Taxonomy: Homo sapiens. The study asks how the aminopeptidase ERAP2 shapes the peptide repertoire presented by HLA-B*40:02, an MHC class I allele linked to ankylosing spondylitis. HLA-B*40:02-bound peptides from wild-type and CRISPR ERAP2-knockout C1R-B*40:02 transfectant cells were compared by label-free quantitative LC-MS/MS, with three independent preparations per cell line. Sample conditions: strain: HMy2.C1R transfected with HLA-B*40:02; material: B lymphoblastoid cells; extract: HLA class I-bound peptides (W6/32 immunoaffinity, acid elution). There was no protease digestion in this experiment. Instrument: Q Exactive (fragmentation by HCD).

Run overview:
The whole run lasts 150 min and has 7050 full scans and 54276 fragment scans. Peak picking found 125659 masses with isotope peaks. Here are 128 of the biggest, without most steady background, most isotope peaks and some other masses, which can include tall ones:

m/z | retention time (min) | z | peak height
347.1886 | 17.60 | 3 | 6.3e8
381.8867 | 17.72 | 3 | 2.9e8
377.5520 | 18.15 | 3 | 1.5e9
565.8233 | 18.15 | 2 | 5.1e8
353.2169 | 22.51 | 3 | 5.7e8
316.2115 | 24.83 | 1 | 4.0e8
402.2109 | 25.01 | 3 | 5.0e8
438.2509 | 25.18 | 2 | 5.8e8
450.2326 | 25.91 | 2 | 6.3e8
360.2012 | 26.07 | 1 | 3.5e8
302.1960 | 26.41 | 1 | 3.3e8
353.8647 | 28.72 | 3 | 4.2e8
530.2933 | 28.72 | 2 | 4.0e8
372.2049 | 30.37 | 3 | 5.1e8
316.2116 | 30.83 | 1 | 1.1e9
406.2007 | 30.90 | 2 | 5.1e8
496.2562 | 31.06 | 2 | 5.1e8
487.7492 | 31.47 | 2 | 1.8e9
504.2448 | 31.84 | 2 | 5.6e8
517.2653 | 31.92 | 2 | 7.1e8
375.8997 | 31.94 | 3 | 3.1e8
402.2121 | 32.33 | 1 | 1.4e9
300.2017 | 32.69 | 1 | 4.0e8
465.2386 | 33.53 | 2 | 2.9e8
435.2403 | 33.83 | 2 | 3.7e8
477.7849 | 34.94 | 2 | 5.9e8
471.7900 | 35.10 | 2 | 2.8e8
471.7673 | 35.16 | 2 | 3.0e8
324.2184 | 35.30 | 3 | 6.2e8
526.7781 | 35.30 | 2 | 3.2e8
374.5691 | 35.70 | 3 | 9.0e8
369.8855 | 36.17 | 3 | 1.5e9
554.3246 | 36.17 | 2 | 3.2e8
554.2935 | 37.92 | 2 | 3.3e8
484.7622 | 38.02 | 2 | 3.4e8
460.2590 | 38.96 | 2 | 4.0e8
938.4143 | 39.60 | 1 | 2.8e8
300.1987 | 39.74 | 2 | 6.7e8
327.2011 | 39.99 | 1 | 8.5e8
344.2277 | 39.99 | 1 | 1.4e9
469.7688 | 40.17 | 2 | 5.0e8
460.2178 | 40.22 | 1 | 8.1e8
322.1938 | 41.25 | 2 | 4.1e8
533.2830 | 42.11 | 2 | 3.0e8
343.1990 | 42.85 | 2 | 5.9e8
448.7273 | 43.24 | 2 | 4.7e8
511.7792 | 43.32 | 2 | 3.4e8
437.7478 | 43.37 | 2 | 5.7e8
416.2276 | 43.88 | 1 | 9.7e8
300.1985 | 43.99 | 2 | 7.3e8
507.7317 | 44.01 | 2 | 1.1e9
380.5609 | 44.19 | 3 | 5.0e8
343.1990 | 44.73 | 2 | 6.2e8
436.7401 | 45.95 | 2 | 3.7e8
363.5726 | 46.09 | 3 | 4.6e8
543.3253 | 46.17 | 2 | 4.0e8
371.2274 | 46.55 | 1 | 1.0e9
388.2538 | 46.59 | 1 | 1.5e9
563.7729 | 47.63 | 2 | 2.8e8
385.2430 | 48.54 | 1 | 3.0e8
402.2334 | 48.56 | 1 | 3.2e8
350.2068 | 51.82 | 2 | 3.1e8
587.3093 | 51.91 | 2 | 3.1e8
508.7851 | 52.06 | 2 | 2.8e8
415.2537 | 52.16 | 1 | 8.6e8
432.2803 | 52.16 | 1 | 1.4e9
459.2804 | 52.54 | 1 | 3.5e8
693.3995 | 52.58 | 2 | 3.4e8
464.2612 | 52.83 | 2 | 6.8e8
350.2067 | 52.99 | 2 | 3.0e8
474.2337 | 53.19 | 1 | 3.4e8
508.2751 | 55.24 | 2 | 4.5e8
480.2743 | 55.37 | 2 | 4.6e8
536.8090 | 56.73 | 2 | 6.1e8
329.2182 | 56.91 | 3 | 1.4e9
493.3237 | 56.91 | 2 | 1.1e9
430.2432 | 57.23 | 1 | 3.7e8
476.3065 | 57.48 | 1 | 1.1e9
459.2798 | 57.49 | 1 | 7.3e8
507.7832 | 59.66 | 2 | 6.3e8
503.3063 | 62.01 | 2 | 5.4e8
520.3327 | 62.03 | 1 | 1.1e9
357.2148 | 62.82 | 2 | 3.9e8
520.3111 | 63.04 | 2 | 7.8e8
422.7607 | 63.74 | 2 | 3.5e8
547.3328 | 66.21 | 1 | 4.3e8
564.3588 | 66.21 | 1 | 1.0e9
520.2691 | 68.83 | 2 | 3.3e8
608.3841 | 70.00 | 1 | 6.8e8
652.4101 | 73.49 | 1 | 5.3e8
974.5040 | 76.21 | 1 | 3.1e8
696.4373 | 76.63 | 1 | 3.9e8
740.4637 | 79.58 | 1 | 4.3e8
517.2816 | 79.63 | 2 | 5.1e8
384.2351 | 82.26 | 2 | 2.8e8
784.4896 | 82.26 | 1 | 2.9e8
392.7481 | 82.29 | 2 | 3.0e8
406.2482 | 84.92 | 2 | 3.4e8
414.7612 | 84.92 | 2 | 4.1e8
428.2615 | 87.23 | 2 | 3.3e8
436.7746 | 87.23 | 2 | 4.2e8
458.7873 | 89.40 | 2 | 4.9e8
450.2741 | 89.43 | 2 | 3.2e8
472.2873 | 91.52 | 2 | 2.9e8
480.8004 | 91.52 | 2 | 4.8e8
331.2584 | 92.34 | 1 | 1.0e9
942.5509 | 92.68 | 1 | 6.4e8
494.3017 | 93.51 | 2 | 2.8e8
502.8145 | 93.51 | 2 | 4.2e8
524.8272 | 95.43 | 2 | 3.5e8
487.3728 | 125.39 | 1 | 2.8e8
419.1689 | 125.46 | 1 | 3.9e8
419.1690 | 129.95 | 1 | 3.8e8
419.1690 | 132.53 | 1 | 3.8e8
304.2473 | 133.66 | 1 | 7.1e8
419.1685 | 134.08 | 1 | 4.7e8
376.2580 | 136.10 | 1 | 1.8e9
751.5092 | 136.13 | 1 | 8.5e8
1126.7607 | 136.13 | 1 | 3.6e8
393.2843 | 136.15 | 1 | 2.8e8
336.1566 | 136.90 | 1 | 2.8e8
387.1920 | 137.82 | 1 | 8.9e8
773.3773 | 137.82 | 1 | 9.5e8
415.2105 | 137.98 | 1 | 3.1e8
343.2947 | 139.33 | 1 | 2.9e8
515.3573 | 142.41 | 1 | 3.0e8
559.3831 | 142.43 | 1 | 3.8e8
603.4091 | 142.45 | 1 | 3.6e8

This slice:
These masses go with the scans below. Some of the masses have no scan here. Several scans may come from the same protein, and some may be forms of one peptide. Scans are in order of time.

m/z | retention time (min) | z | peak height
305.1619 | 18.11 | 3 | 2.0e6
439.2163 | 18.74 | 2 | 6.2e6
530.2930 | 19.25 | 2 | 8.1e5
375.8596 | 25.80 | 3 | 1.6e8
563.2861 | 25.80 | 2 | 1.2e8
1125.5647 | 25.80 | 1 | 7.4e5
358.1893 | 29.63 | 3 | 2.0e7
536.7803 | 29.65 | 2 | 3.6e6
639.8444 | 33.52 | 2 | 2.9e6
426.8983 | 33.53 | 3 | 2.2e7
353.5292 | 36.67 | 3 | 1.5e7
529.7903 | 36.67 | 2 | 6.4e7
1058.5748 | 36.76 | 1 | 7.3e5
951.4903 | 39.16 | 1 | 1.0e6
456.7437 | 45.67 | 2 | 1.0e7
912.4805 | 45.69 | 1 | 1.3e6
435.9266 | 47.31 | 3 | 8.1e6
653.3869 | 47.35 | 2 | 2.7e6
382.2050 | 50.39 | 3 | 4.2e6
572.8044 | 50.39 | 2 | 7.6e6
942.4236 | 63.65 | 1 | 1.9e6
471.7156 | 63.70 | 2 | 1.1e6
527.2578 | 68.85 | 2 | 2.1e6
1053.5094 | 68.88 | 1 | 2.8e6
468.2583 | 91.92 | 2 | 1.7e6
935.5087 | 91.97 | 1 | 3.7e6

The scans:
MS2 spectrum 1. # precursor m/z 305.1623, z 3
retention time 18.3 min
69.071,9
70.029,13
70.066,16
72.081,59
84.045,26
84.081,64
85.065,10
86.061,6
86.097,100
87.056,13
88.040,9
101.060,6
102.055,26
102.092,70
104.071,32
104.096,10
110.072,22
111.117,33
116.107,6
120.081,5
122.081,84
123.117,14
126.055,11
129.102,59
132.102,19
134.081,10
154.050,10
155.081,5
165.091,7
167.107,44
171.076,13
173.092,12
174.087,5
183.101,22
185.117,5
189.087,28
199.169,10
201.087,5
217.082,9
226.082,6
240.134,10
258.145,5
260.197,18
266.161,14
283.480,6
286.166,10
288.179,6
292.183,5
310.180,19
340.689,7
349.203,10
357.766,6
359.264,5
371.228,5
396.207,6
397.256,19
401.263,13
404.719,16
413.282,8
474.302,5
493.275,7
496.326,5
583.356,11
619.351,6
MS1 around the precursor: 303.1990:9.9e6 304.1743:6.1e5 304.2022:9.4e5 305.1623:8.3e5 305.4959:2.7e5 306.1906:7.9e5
Match: SENSVHKL
Match confidence: confident, 99%
From: Cleavage and polyadenylation specificity factor subunit 7 (CPSF7, Q8N684)
Fragment ions:
y1: 132.10
y2: 260.20
y3: 397.26
y4: 496.33
y5: 583.36
y5^2+: 292.18
y6^2+: 349.20
b2: 217.08
y6-NH3^2+: 340.69
y7-H2O^2+: 404.72
a2: 189.09
imm. V: 72.08
imm. E-H2O: 84.05
imm. K-NH3: 84.08
imm. L/I: 86.10
imm. N: 87.06
imm. E: 102.06
imm. H: 110.07

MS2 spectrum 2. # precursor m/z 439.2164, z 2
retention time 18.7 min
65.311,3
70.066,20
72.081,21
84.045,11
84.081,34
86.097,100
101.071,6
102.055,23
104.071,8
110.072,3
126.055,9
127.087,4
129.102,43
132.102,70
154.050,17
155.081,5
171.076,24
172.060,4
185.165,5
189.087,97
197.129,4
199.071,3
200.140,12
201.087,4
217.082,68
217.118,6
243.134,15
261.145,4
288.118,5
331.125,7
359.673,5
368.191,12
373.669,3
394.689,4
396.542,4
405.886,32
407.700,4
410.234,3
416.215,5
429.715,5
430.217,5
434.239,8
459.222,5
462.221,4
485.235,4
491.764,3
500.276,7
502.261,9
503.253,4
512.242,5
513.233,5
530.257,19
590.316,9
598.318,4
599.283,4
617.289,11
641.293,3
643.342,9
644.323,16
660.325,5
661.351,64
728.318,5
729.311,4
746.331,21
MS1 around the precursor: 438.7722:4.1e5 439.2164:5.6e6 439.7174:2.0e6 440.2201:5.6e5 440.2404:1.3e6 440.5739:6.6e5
Match: SEAKSNEL
Match confidence: confident, 99%
From: Nucleoprotein TPR (TPR, P12270)
Fragment ions:
y1: 132.10
y2: 261.15
y4: 462.22
y5: 590.32
y6: 661.35
b2: 217.08
b3: 288.12
b4: 416.22
b6: 617.29
b7: 746.33
b7^2+: 373.67
y2-H2O: 243.13
y6-H2O: 643.34
y6-NH3: 644.32
b2-H2O: 199.07
b5-H2O: 485.24
b6-H2O: 599.28
b7-H2O: 728.32
b7-NH3: 729.31
a2: 189.09
int. AK: 200.14
int. EA: 201.09
int. SNE: 331.13
int. KSNE: 459.22
imm. E-H2O: 84.05
imm. K-NH3: 84.08
imm. L/I: 86.10
imm. E: 102.06

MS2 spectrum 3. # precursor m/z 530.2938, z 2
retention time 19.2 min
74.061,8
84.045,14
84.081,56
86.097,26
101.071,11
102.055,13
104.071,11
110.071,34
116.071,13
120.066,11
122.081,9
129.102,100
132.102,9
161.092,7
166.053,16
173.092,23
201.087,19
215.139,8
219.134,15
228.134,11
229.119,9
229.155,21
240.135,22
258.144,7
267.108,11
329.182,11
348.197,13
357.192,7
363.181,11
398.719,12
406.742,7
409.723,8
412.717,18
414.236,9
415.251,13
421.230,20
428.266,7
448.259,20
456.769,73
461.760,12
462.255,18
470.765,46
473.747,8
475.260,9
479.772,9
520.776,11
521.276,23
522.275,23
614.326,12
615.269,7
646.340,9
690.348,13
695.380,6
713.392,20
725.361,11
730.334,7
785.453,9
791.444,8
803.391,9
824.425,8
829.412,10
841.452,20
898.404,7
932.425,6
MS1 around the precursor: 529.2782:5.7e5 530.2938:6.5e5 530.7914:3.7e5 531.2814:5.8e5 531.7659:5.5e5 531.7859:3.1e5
Match: AEREKVQVT
Match confidence: fairly confident, 95%
From: Nucleoprotein TPR (TPR, P12270)
Fragment ions:
y1: 120.07
y2: 219.13
b2: 201.09
b3: 357.19
b5: 614.33
b6: 713.39
b7: 841.45
b7^2+: 421.23
b8^2+: 470.77
y1-H2O: 102.06
y3-H2O: 329.18
b6-H2O: 695.38
b6-H2O^2+: 348.20
b7-NH3: 824.43
b7-NH3^2+: 412.72
b8-H2O^2+: 461.76
b8-NH3^2+: 462.26
a2: 173.09
imm. T: 74.06
imm. E-H2O: 84.05
imm. K-NH3: 84.08
imm. Q: 101.07

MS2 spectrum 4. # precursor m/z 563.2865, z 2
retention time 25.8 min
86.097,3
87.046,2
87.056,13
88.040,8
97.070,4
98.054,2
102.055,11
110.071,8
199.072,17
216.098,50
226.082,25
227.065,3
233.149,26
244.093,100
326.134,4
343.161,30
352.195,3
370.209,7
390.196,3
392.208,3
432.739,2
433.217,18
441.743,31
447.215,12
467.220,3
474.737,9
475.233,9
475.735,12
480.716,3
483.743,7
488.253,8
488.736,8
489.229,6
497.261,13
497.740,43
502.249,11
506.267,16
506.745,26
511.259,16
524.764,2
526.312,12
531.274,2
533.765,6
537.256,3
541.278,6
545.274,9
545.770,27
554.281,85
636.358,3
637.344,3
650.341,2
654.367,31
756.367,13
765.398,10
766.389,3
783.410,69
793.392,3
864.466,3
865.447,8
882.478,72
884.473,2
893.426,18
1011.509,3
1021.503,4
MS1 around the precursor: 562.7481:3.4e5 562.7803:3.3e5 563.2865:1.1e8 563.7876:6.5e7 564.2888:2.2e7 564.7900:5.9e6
Match: NEVEQRHTL
Match confidence: confident, 99%
From: Nucleoprotein TPR (TPR, P12270)
Fragment ions:
y2: 233.15
y3: 370.21
y4: 526.31
y5: 654.37
y6: 783.41
y6^2+: 392.21
y7: 882.48
y7^2+: 441.74
y8^2+: 506.27
b2: 244.09
b3: 343.16
b6: 756.37
b7: 893.43
b7^2+: 447.22
b8^2+: 497.74
y3-H2O: 352.20
y5-H2O: 636.36
y5-NH3: 637.34
y6-H2O: 765.40
y6-NH3: 766.39
y7-H2O: 864.47
y7-NH3: 865.45
y7-H2O^2+: 432.74
y8-H2O^2+: 497.26
b2-H2O: 226.08
b2-NH3: 227.07
b3-NH3: 326.13
b8-H2O^2+: 488.74
b8-NH3^2+: 489.23
a1: 87.06
a2: 216.10
prec-H2O^2+: 554.28
imm. L/I: 86.10
imm. E: 102.06
imm. H: 110.07

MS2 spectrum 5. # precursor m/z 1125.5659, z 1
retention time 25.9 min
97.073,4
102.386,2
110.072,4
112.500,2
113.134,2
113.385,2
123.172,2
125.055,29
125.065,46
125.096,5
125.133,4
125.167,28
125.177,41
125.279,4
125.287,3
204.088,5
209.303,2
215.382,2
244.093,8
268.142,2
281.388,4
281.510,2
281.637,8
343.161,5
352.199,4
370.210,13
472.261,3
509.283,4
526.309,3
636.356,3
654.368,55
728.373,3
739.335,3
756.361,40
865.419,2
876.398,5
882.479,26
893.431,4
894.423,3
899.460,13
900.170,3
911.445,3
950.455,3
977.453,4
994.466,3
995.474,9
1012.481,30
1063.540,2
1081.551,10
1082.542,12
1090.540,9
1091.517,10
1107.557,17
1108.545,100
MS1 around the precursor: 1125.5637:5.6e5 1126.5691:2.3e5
The same neutral mass as scan 4, at another charge and at about the same time. Recurring here: that scan's b2, b3, b6, y3, y4, y5 and y7.
Match: NEVEQRHTL
Match confidence: confident, 99%
From: Nucleoprotein TPR (TPR, P12270)
Fragment ions:
y3: 370.21
y4: 526.31
y5: 654.37
y7: 882.48
b2: 244.09
b3: 343.16
b6: 756.36
b8: 994.47
y3-H2O: 352.20
y4-NH3: 509.28
y5-H2O: 636.36
b6-NH3: 739.34
b7-NH3: 876.40
a6: 728.37
prec-H2O: 1107.56
prec-NH3: 1108.55
imm. H: 110.07

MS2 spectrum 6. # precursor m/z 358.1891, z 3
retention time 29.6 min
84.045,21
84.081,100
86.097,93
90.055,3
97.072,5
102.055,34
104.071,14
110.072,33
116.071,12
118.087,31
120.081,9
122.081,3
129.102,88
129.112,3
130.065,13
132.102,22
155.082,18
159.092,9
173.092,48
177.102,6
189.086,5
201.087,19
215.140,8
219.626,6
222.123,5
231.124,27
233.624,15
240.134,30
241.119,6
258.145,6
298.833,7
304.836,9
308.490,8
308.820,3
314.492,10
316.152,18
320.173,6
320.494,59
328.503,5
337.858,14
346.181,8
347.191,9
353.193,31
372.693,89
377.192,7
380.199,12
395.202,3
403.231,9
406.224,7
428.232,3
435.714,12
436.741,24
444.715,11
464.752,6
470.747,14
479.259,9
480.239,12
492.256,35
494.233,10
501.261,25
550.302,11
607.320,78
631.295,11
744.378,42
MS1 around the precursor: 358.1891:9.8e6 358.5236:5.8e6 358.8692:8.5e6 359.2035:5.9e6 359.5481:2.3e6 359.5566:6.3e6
Match: AEKHGFRDL
Match confidence: confident, 99%
From: Phosphoinositide 3-kinase adapter protein 1 (PIK3AP1, Q6ZUJ8)
Fragment ions:
y1: 132.10
y3: 403.23
y4: 550.30
y5: 607.32
y6: 744.38
y6^2+: 372.69
y7^2+: 436.74
y8^2+: 501.26
b2: 201.09
b4^2+: 233.62
y8-H2O^2+: 492.26
a2: 173.09
int. EK-H2O: 240.13
int. EK: 258.15
int. EKH-H2O: 377.19
int. EKH: 395.20
imm. E-H2O: 84.05
imm. K-NH3: 84.08
imm. L/I: 86.10
imm. E: 102.06
imm. H: 110.07
imm. F: 120.08
imm. R: 129.11

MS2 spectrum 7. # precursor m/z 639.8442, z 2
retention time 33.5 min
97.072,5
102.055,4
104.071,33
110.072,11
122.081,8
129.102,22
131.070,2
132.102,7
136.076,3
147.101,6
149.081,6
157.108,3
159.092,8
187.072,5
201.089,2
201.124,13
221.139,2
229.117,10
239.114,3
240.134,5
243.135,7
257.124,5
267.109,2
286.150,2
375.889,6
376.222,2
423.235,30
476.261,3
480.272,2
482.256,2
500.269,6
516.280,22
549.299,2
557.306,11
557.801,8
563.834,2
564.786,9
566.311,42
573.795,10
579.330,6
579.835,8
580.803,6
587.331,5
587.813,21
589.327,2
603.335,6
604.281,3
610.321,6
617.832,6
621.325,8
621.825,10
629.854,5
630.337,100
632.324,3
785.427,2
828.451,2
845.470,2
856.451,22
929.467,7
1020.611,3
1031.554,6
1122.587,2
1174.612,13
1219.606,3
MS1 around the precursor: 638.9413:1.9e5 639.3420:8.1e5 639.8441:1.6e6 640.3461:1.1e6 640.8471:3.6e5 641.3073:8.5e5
Match: REKEIAETRF
Match confidence: fairly confident, 90%
From: Nucleoprotein TPR (TPR, P12270)
Fragment ions:
y3: 423.24
y9: 1122.59
b2: 286.15
b7: 856.45
b9^2+: 557.31
imm. E: 102.06

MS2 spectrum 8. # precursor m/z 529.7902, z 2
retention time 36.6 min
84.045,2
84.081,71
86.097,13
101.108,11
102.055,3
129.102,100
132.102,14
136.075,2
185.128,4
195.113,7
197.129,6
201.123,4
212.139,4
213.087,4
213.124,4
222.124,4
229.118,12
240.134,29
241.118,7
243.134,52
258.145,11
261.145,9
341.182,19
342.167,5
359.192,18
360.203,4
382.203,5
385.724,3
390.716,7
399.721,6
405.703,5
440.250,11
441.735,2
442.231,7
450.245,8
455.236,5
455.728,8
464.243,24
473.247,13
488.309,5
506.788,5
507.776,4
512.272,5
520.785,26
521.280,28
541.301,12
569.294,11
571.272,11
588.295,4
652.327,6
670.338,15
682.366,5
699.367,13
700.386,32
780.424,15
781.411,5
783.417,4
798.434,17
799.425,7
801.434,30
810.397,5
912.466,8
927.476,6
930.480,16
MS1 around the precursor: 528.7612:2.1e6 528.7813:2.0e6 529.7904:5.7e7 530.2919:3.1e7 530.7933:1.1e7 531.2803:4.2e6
Match: KETPDKVEL
Match confidence: confident, 99%
From: Periodic tryptophan protein 1 homolog (PWP1, Q13610)
Fragment ions:
y1: 132.10
y2: 261.15
y4: 488.31
y6: 700.39
y7: 801.43
y8: 930.48
b2: 258.15
b3: 359.19
b5: 571.27
b6: 699.37
b7: 798.43
b7^2+: 399.72
b8: 927.48
b8^2+: 464.24
y2-H2O: 243.13
y7-H2O: 783.42
y8-H2O: 912.47
b2-H2O: 240.13
b2-NH3: 241.12
b3-H2O: 341.18
b3-NH3: 342.17
b7-H2O: 780.42
b7-NH3: 781.41
b7-H2O^2+: 390.72
b8-H2O^2+: 455.24
b8-NH3^2+: 455.73
a1: 101.11
prec-H2O^2+: 520.79
prec-NH3^2+: 521.28
int. VE-CO: 201.12
int. PD: 213.09
int. VE: 229.12
int. PDKV: 440.25
int. TPDK: 442.23
int. PDKVE: 569.29
imm. E-H2O: 84.05
imm. K-NH3: 84.08
imm. L/I: 86.10
imm. E: 102.06

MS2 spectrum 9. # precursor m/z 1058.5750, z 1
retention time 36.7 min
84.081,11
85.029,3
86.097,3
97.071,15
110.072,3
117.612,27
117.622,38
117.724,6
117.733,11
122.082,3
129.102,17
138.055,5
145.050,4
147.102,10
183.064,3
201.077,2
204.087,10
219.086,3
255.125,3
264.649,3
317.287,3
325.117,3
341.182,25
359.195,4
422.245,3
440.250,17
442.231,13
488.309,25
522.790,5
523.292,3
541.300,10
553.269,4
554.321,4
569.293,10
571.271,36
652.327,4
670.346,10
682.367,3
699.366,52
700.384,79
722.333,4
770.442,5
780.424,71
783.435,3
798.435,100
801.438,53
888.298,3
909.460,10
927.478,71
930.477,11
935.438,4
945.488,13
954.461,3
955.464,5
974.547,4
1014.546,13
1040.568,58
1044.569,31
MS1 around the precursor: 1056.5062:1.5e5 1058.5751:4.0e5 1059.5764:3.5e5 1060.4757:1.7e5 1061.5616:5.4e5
Same neutral mass as scan 8, at another charge and at about the same time. Shared peaks include that scan's b5, b6, b7, b8, y4, y6, y7 and y8.
Match: KETPDKVEL
Match confidence: confident, 99%
From: Periodic tryptophan protein 1 homolog (PWP1, Q13610)
Fragment ions:
y4: 488.31
y6: 700.38
y7: 801.44
y8: 930.48
b3: 359.20
b5: 571.27
b6: 699.37
b7: 798.44
b8: 927.48
b7-H2O: 780.42
b8-H2O: 909.46
a7: 770.44
prec-H2O: 1040.57
int. PDK: 341.18
int. PDKV: 440.25
int. TPDK: 442.23
int. PDKVE: 569.29
imm. K-NH3: 84.08
imm. L/I: 86.10

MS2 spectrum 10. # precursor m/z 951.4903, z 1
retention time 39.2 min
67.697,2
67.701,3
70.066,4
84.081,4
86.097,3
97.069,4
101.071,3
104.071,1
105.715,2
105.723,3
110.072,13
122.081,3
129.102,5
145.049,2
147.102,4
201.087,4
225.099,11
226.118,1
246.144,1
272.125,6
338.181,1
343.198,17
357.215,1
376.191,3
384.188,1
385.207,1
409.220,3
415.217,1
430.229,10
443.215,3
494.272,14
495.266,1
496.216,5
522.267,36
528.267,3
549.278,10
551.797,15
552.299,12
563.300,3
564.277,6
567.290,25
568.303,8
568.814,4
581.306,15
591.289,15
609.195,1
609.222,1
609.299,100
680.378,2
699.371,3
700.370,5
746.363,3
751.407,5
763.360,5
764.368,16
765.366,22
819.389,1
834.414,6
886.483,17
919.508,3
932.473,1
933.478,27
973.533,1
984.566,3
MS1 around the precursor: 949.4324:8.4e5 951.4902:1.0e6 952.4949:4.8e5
Match: AEAIHSPQV
Match confidence: confident, 99%
From: Nucleoprotein TPR (TPR, P12270)
Fragment ions:
y2: 246.14
y3: 343.20
y4: 430.23
y5: 567.29
y6: 680.38
y7: 751.41
b2: 201.09
b3: 272.13
b4: 385.21
b5: 522.27
b6: 609.30
b8: 834.41
y5-H2O: 549.28
b6-H2O: 591.29
a4: 357.22
a5: 494.27
a6: 581.31
prec-H2O: 933.48
int. HS: 225.10
int. PQ: 226.12
int. IHS: 338.18
int. AIHS: 409.22
imm. P: 70.07
imm. L/I: 86.10
imm. Q: 101.07
imm. H: 110.07

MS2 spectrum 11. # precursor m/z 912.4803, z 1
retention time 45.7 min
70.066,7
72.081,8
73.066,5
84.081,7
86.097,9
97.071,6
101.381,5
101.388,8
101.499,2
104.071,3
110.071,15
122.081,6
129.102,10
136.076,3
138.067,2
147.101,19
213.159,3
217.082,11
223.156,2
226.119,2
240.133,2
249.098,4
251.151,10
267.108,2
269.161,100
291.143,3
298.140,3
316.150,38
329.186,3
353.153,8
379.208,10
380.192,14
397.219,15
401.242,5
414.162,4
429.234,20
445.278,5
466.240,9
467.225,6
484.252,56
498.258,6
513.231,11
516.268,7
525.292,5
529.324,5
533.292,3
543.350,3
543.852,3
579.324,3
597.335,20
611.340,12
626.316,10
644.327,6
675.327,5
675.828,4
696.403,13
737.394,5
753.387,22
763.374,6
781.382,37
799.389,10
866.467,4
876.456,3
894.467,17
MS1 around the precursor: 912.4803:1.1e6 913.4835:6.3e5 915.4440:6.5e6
Match: SEVISQHL
Match confidence: confident, 99%
From: Nucleoprotein TPR (TPR, P12270)
Fragment ions:
y2: 269.16
y3: 397.22
y4: 484.25
y5: 597.34
y6: 696.40
b2: 217.08
b3: 316.15
b4: 429.23
b5: 516.27
b6: 644.33
b7: 781.38
y2-H2O: 251.15
y3-H2O: 379.21
y4-H2O: 466.24
y4-NH3: 467.23
y5-H2O: 579.32
b5-H2O: 498.26
b6-H2O: 626.32
b7-H2O: 763.37
a4: 401.24
a7: 753.39
prec-H2O: 894.47
int. VI: 213.16
imm. V: 72.08
imm. L/I: 86.10
imm. H: 110.07

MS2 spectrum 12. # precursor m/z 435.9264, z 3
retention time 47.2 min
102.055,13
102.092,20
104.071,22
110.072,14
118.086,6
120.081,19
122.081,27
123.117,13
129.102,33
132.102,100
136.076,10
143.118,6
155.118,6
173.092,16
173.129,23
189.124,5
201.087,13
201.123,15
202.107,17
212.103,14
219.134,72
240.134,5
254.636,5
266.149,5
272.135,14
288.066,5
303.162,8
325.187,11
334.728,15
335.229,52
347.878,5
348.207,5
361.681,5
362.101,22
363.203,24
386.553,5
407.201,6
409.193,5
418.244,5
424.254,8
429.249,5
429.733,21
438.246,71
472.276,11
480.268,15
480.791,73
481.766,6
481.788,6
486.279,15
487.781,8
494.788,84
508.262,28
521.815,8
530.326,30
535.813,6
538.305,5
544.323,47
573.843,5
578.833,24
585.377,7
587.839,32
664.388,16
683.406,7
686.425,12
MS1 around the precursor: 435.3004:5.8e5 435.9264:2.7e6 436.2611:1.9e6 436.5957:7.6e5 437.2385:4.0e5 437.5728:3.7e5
Match: KELRHPNIVSL
Match confidence: confident, 99%
From: Cyclin-dependent kinase 1 (CDK1, P06493)
Fragment ions:
y1: 132.10
y2: 219.13
b5: 664.39
b7^2+: 438.25
b8^2+: 494.79
b9^2+: 544.32
b10^2+: 587.84
y2-H2O: 201.12
b2-H2O: 240.13
b7-NH3^2+: 429.73
b8-NH3^2+: 486.28
b9-NH3^2+: 535.81
b10-H2O^2+: 578.83
int. PN: 212.10
int. PNI: 325.19
int. PNIV: 424.25
imm. E: 102.06
imm. H: 110.07

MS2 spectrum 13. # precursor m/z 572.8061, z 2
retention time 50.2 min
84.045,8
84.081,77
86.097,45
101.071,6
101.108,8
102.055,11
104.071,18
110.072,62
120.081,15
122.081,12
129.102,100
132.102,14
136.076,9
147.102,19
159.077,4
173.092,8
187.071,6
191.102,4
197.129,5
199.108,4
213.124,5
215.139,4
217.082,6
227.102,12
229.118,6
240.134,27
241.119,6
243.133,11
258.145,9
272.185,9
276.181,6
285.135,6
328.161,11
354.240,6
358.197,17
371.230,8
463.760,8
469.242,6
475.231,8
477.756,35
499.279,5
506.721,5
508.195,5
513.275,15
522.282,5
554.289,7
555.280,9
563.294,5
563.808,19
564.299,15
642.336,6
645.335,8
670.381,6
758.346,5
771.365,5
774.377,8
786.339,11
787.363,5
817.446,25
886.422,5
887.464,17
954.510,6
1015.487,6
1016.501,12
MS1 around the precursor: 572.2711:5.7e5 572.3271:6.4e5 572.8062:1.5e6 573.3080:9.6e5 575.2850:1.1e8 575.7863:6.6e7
Match: KEIEGIFHAT
Match confidence: confident, 99%
From: Monocarboxylate transporter 1 (SLC16A1, P53985)
Fragment ions:
y2: 191.10
y3: 328.16
y4: 475.23
y6: 645.34
y7: 774.38
y8: 887.46
y9: 1016.50
b2: 258.15
b3: 371.23
b6: 670.38
b7: 817.45
b8: 954.51
b8^2+: 477.76
b9^2+: 513.28
y1-H2O: 102.06
y2-H2O: 173.09
b2-H2O: 240.13
b2-NH3: 241.12
b8-NH3^2+: 469.24
a1: 101.11
int. EG-CO: 159.08
int. EG: 187.07
int. EI-CO: 215.14
int. EI: 243.13
int. FH: 285.14
imm. E-H2O: 84.05
imm. K-NH3: 84.08
imm. L/I: 86.10
imm. H: 110.07
imm. F: 120.08

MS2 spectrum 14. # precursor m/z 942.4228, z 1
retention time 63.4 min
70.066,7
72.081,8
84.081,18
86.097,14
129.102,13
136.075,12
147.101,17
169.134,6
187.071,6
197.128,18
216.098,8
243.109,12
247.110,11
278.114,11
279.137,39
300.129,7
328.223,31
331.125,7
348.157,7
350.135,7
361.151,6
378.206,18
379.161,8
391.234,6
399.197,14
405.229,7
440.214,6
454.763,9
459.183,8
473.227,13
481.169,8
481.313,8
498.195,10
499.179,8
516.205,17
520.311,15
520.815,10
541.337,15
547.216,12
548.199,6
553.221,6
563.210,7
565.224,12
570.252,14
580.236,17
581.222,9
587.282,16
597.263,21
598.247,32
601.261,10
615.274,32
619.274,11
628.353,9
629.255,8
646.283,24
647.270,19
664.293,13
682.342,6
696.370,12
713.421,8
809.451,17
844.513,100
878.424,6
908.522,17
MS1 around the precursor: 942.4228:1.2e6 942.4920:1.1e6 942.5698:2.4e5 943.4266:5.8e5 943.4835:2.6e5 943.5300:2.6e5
Match: GEYNTVM[Oxidation]L
Match confidence: confident, 99%
From: Thioredoxin reductase 1, cytoplasmic (TXNRD1, Q16881)
Fragment ions:
y2: 279.14
y3: 378.21
b2: 187.07
b3: 350.14
b5: 565.22
b6: 664.29
b5-H2O: 547.22
b5-NH3: 548.20
b6-H2O: 646.28
b6-NH3: 647.27
prec-CH4SO: 878.42
int. TVM[Oxidation]: 348.16
int. YNT-H2O: 361.15
int. YNT: 379.16
imm. V: 72.08
imm. L/I: 86.10
imm. Y: 136.08

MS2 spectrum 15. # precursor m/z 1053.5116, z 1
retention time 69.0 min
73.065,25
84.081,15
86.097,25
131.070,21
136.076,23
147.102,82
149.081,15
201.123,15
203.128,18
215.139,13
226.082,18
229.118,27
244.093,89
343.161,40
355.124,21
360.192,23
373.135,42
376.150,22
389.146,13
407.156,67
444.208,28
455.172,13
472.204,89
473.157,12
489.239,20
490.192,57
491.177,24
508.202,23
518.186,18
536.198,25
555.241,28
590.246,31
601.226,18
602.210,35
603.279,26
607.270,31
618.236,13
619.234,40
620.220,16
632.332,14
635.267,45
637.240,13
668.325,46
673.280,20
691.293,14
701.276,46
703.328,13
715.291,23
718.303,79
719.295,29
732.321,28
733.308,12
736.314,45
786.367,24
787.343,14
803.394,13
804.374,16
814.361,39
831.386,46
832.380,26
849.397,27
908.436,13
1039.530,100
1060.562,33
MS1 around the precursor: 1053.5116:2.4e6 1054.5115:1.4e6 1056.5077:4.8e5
Match: VENEYTISV
Match confidence: fairly confident, 95%
From: Phosphoinositide 3-kinase adapter protein 1 (PIK3AP1, Q6ZUJ8)
Fragment ions:
b2: 229.12
b3: 343.16
b4: 472.20
b5: 635.27
b6: 736.31
b7: 849.40
b4-NH3: 455.17
b5-NH3: 618.24
b6-H2O: 718.30
b7-H2O: 831.39
b7-NH3: 832.38
a2: 201.12
a4: 444.21
a5: 607.27
int. ENE-H2O: 355.12
int. ENE: 373.14
int. NEY-H2O: 389.15
int. NEY: 407.16
int. NEYT: 508.20
int. ENEY: 536.20
imm. L/I: 86.10
imm. Y: 136.08

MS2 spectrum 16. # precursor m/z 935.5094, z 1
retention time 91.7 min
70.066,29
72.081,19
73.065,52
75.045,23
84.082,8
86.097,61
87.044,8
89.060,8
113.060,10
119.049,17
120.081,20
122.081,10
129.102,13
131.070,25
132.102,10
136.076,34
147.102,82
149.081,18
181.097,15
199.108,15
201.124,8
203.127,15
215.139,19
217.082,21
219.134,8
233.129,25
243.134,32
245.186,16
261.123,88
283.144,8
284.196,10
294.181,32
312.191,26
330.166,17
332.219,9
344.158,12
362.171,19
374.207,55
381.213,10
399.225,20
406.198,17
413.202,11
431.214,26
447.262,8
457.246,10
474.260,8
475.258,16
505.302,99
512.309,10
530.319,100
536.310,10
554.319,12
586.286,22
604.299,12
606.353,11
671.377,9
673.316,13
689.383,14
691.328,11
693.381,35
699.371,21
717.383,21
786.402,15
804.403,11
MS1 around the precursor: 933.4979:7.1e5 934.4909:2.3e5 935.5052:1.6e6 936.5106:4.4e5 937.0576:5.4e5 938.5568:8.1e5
Match: SELTPYIL
Match confidence: fairly confident, 95%
From: Polycomb group RING finger protein 6 (PCGF6, Q9BYE7)
Fragment ions:
y1: 132.10
y2: 245.19
y4: 505.30
y5: 606.35
b2: 217.08
b3: 330.17
b4: 431.21
b6: 691.33
b4-H2O: 413.20
b6-H2O: 673.32
b7-H2O: 786.40
int. LTP-H2O: 294.18
int. LTP: 312.19
int. TPY-H2O: 344.16
int. TPY: 362.17
int. PYI: 374.21
int. LTPY: 475.26
imm. P: 70.07
imm. L/I: 86.10
imm. Y: 136.08
Probably mixed in: LEYPTISL, 1+, precursor 935.51. Ions: y2 219.13, b2 243.13, y3 332.22, b3 406.20, y5 530.32, b5 604.30, y6 693.38, b6 717.38

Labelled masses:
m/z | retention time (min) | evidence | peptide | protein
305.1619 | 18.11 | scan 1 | SENSVHKL | CPSF7
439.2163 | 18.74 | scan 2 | SEAKSNEL | TPR
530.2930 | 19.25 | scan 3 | AEREKVQVT | TPR
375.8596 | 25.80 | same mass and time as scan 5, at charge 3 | NEVEQRHTL | TPR
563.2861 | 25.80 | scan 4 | NEVEQRHTL | TPR
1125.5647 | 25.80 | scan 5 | NEVEQRHTL | TPR
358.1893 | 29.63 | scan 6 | AEKHGFRDL | PIK3AP1
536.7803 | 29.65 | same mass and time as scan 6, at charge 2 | AEKHGFRDL | PIK3AP1
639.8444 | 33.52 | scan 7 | REKEIAETRF | TPR
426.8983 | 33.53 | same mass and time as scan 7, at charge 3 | REKEIAETRF | TPR
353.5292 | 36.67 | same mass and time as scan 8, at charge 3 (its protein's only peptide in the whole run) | KETPDKVEL | PWP1 (rests on one peptide)
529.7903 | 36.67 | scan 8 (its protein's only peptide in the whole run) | KETPDKVEL | PWP1 (rests on one peptide)
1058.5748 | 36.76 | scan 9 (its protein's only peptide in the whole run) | KETPDKVEL | PWP1 (rests on one peptide)
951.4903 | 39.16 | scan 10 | AEAIHSPQV | TPR
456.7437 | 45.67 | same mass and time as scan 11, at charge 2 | SEVISQHL | TPR
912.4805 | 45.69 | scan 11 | SEVISQHL | TPR
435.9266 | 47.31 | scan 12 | KELRHPNIVSL | CDK1
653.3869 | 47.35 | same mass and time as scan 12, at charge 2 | KELRHPNIVSL | CDK1
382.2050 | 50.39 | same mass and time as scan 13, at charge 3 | KEIEGIFHAT | SLC16A1
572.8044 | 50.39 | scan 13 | KEIEGIFHAT | SLC16A1
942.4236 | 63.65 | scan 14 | GEYNTVM[Oxidation]L | TXNRD1
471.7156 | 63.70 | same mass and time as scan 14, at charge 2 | GEYNTVM[Oxidation]L | TXNRD1
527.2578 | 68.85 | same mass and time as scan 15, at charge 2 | VENEYTISV | PIK3AP1
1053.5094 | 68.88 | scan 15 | VENEYTISV | PIK3AP1
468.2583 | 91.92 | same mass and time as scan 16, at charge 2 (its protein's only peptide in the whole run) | SELTPYIL | PCGF6 (rests on one peptide)
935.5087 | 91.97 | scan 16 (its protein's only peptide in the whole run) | SELTPYIL | PCGF6 (rests on one peptide)

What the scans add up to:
- Scans 2, 3, 4, 5, 7, 10 and 11: 6 peptides of Nucleoprotein TPR (TPR, P12270). These scans cover residues 296-303, 530-537, 857-865, 1205-1214, 1244-1252 and 2150-2158 of its 2363 residues.
- Scans 6 and 15: 2 peptides of Phosphoinositide 3-kinase adapter protein 1 (PIK3AP1, Q6ZUJ8). These scans cover residues 226-234 and 379-387 of its 805 residues.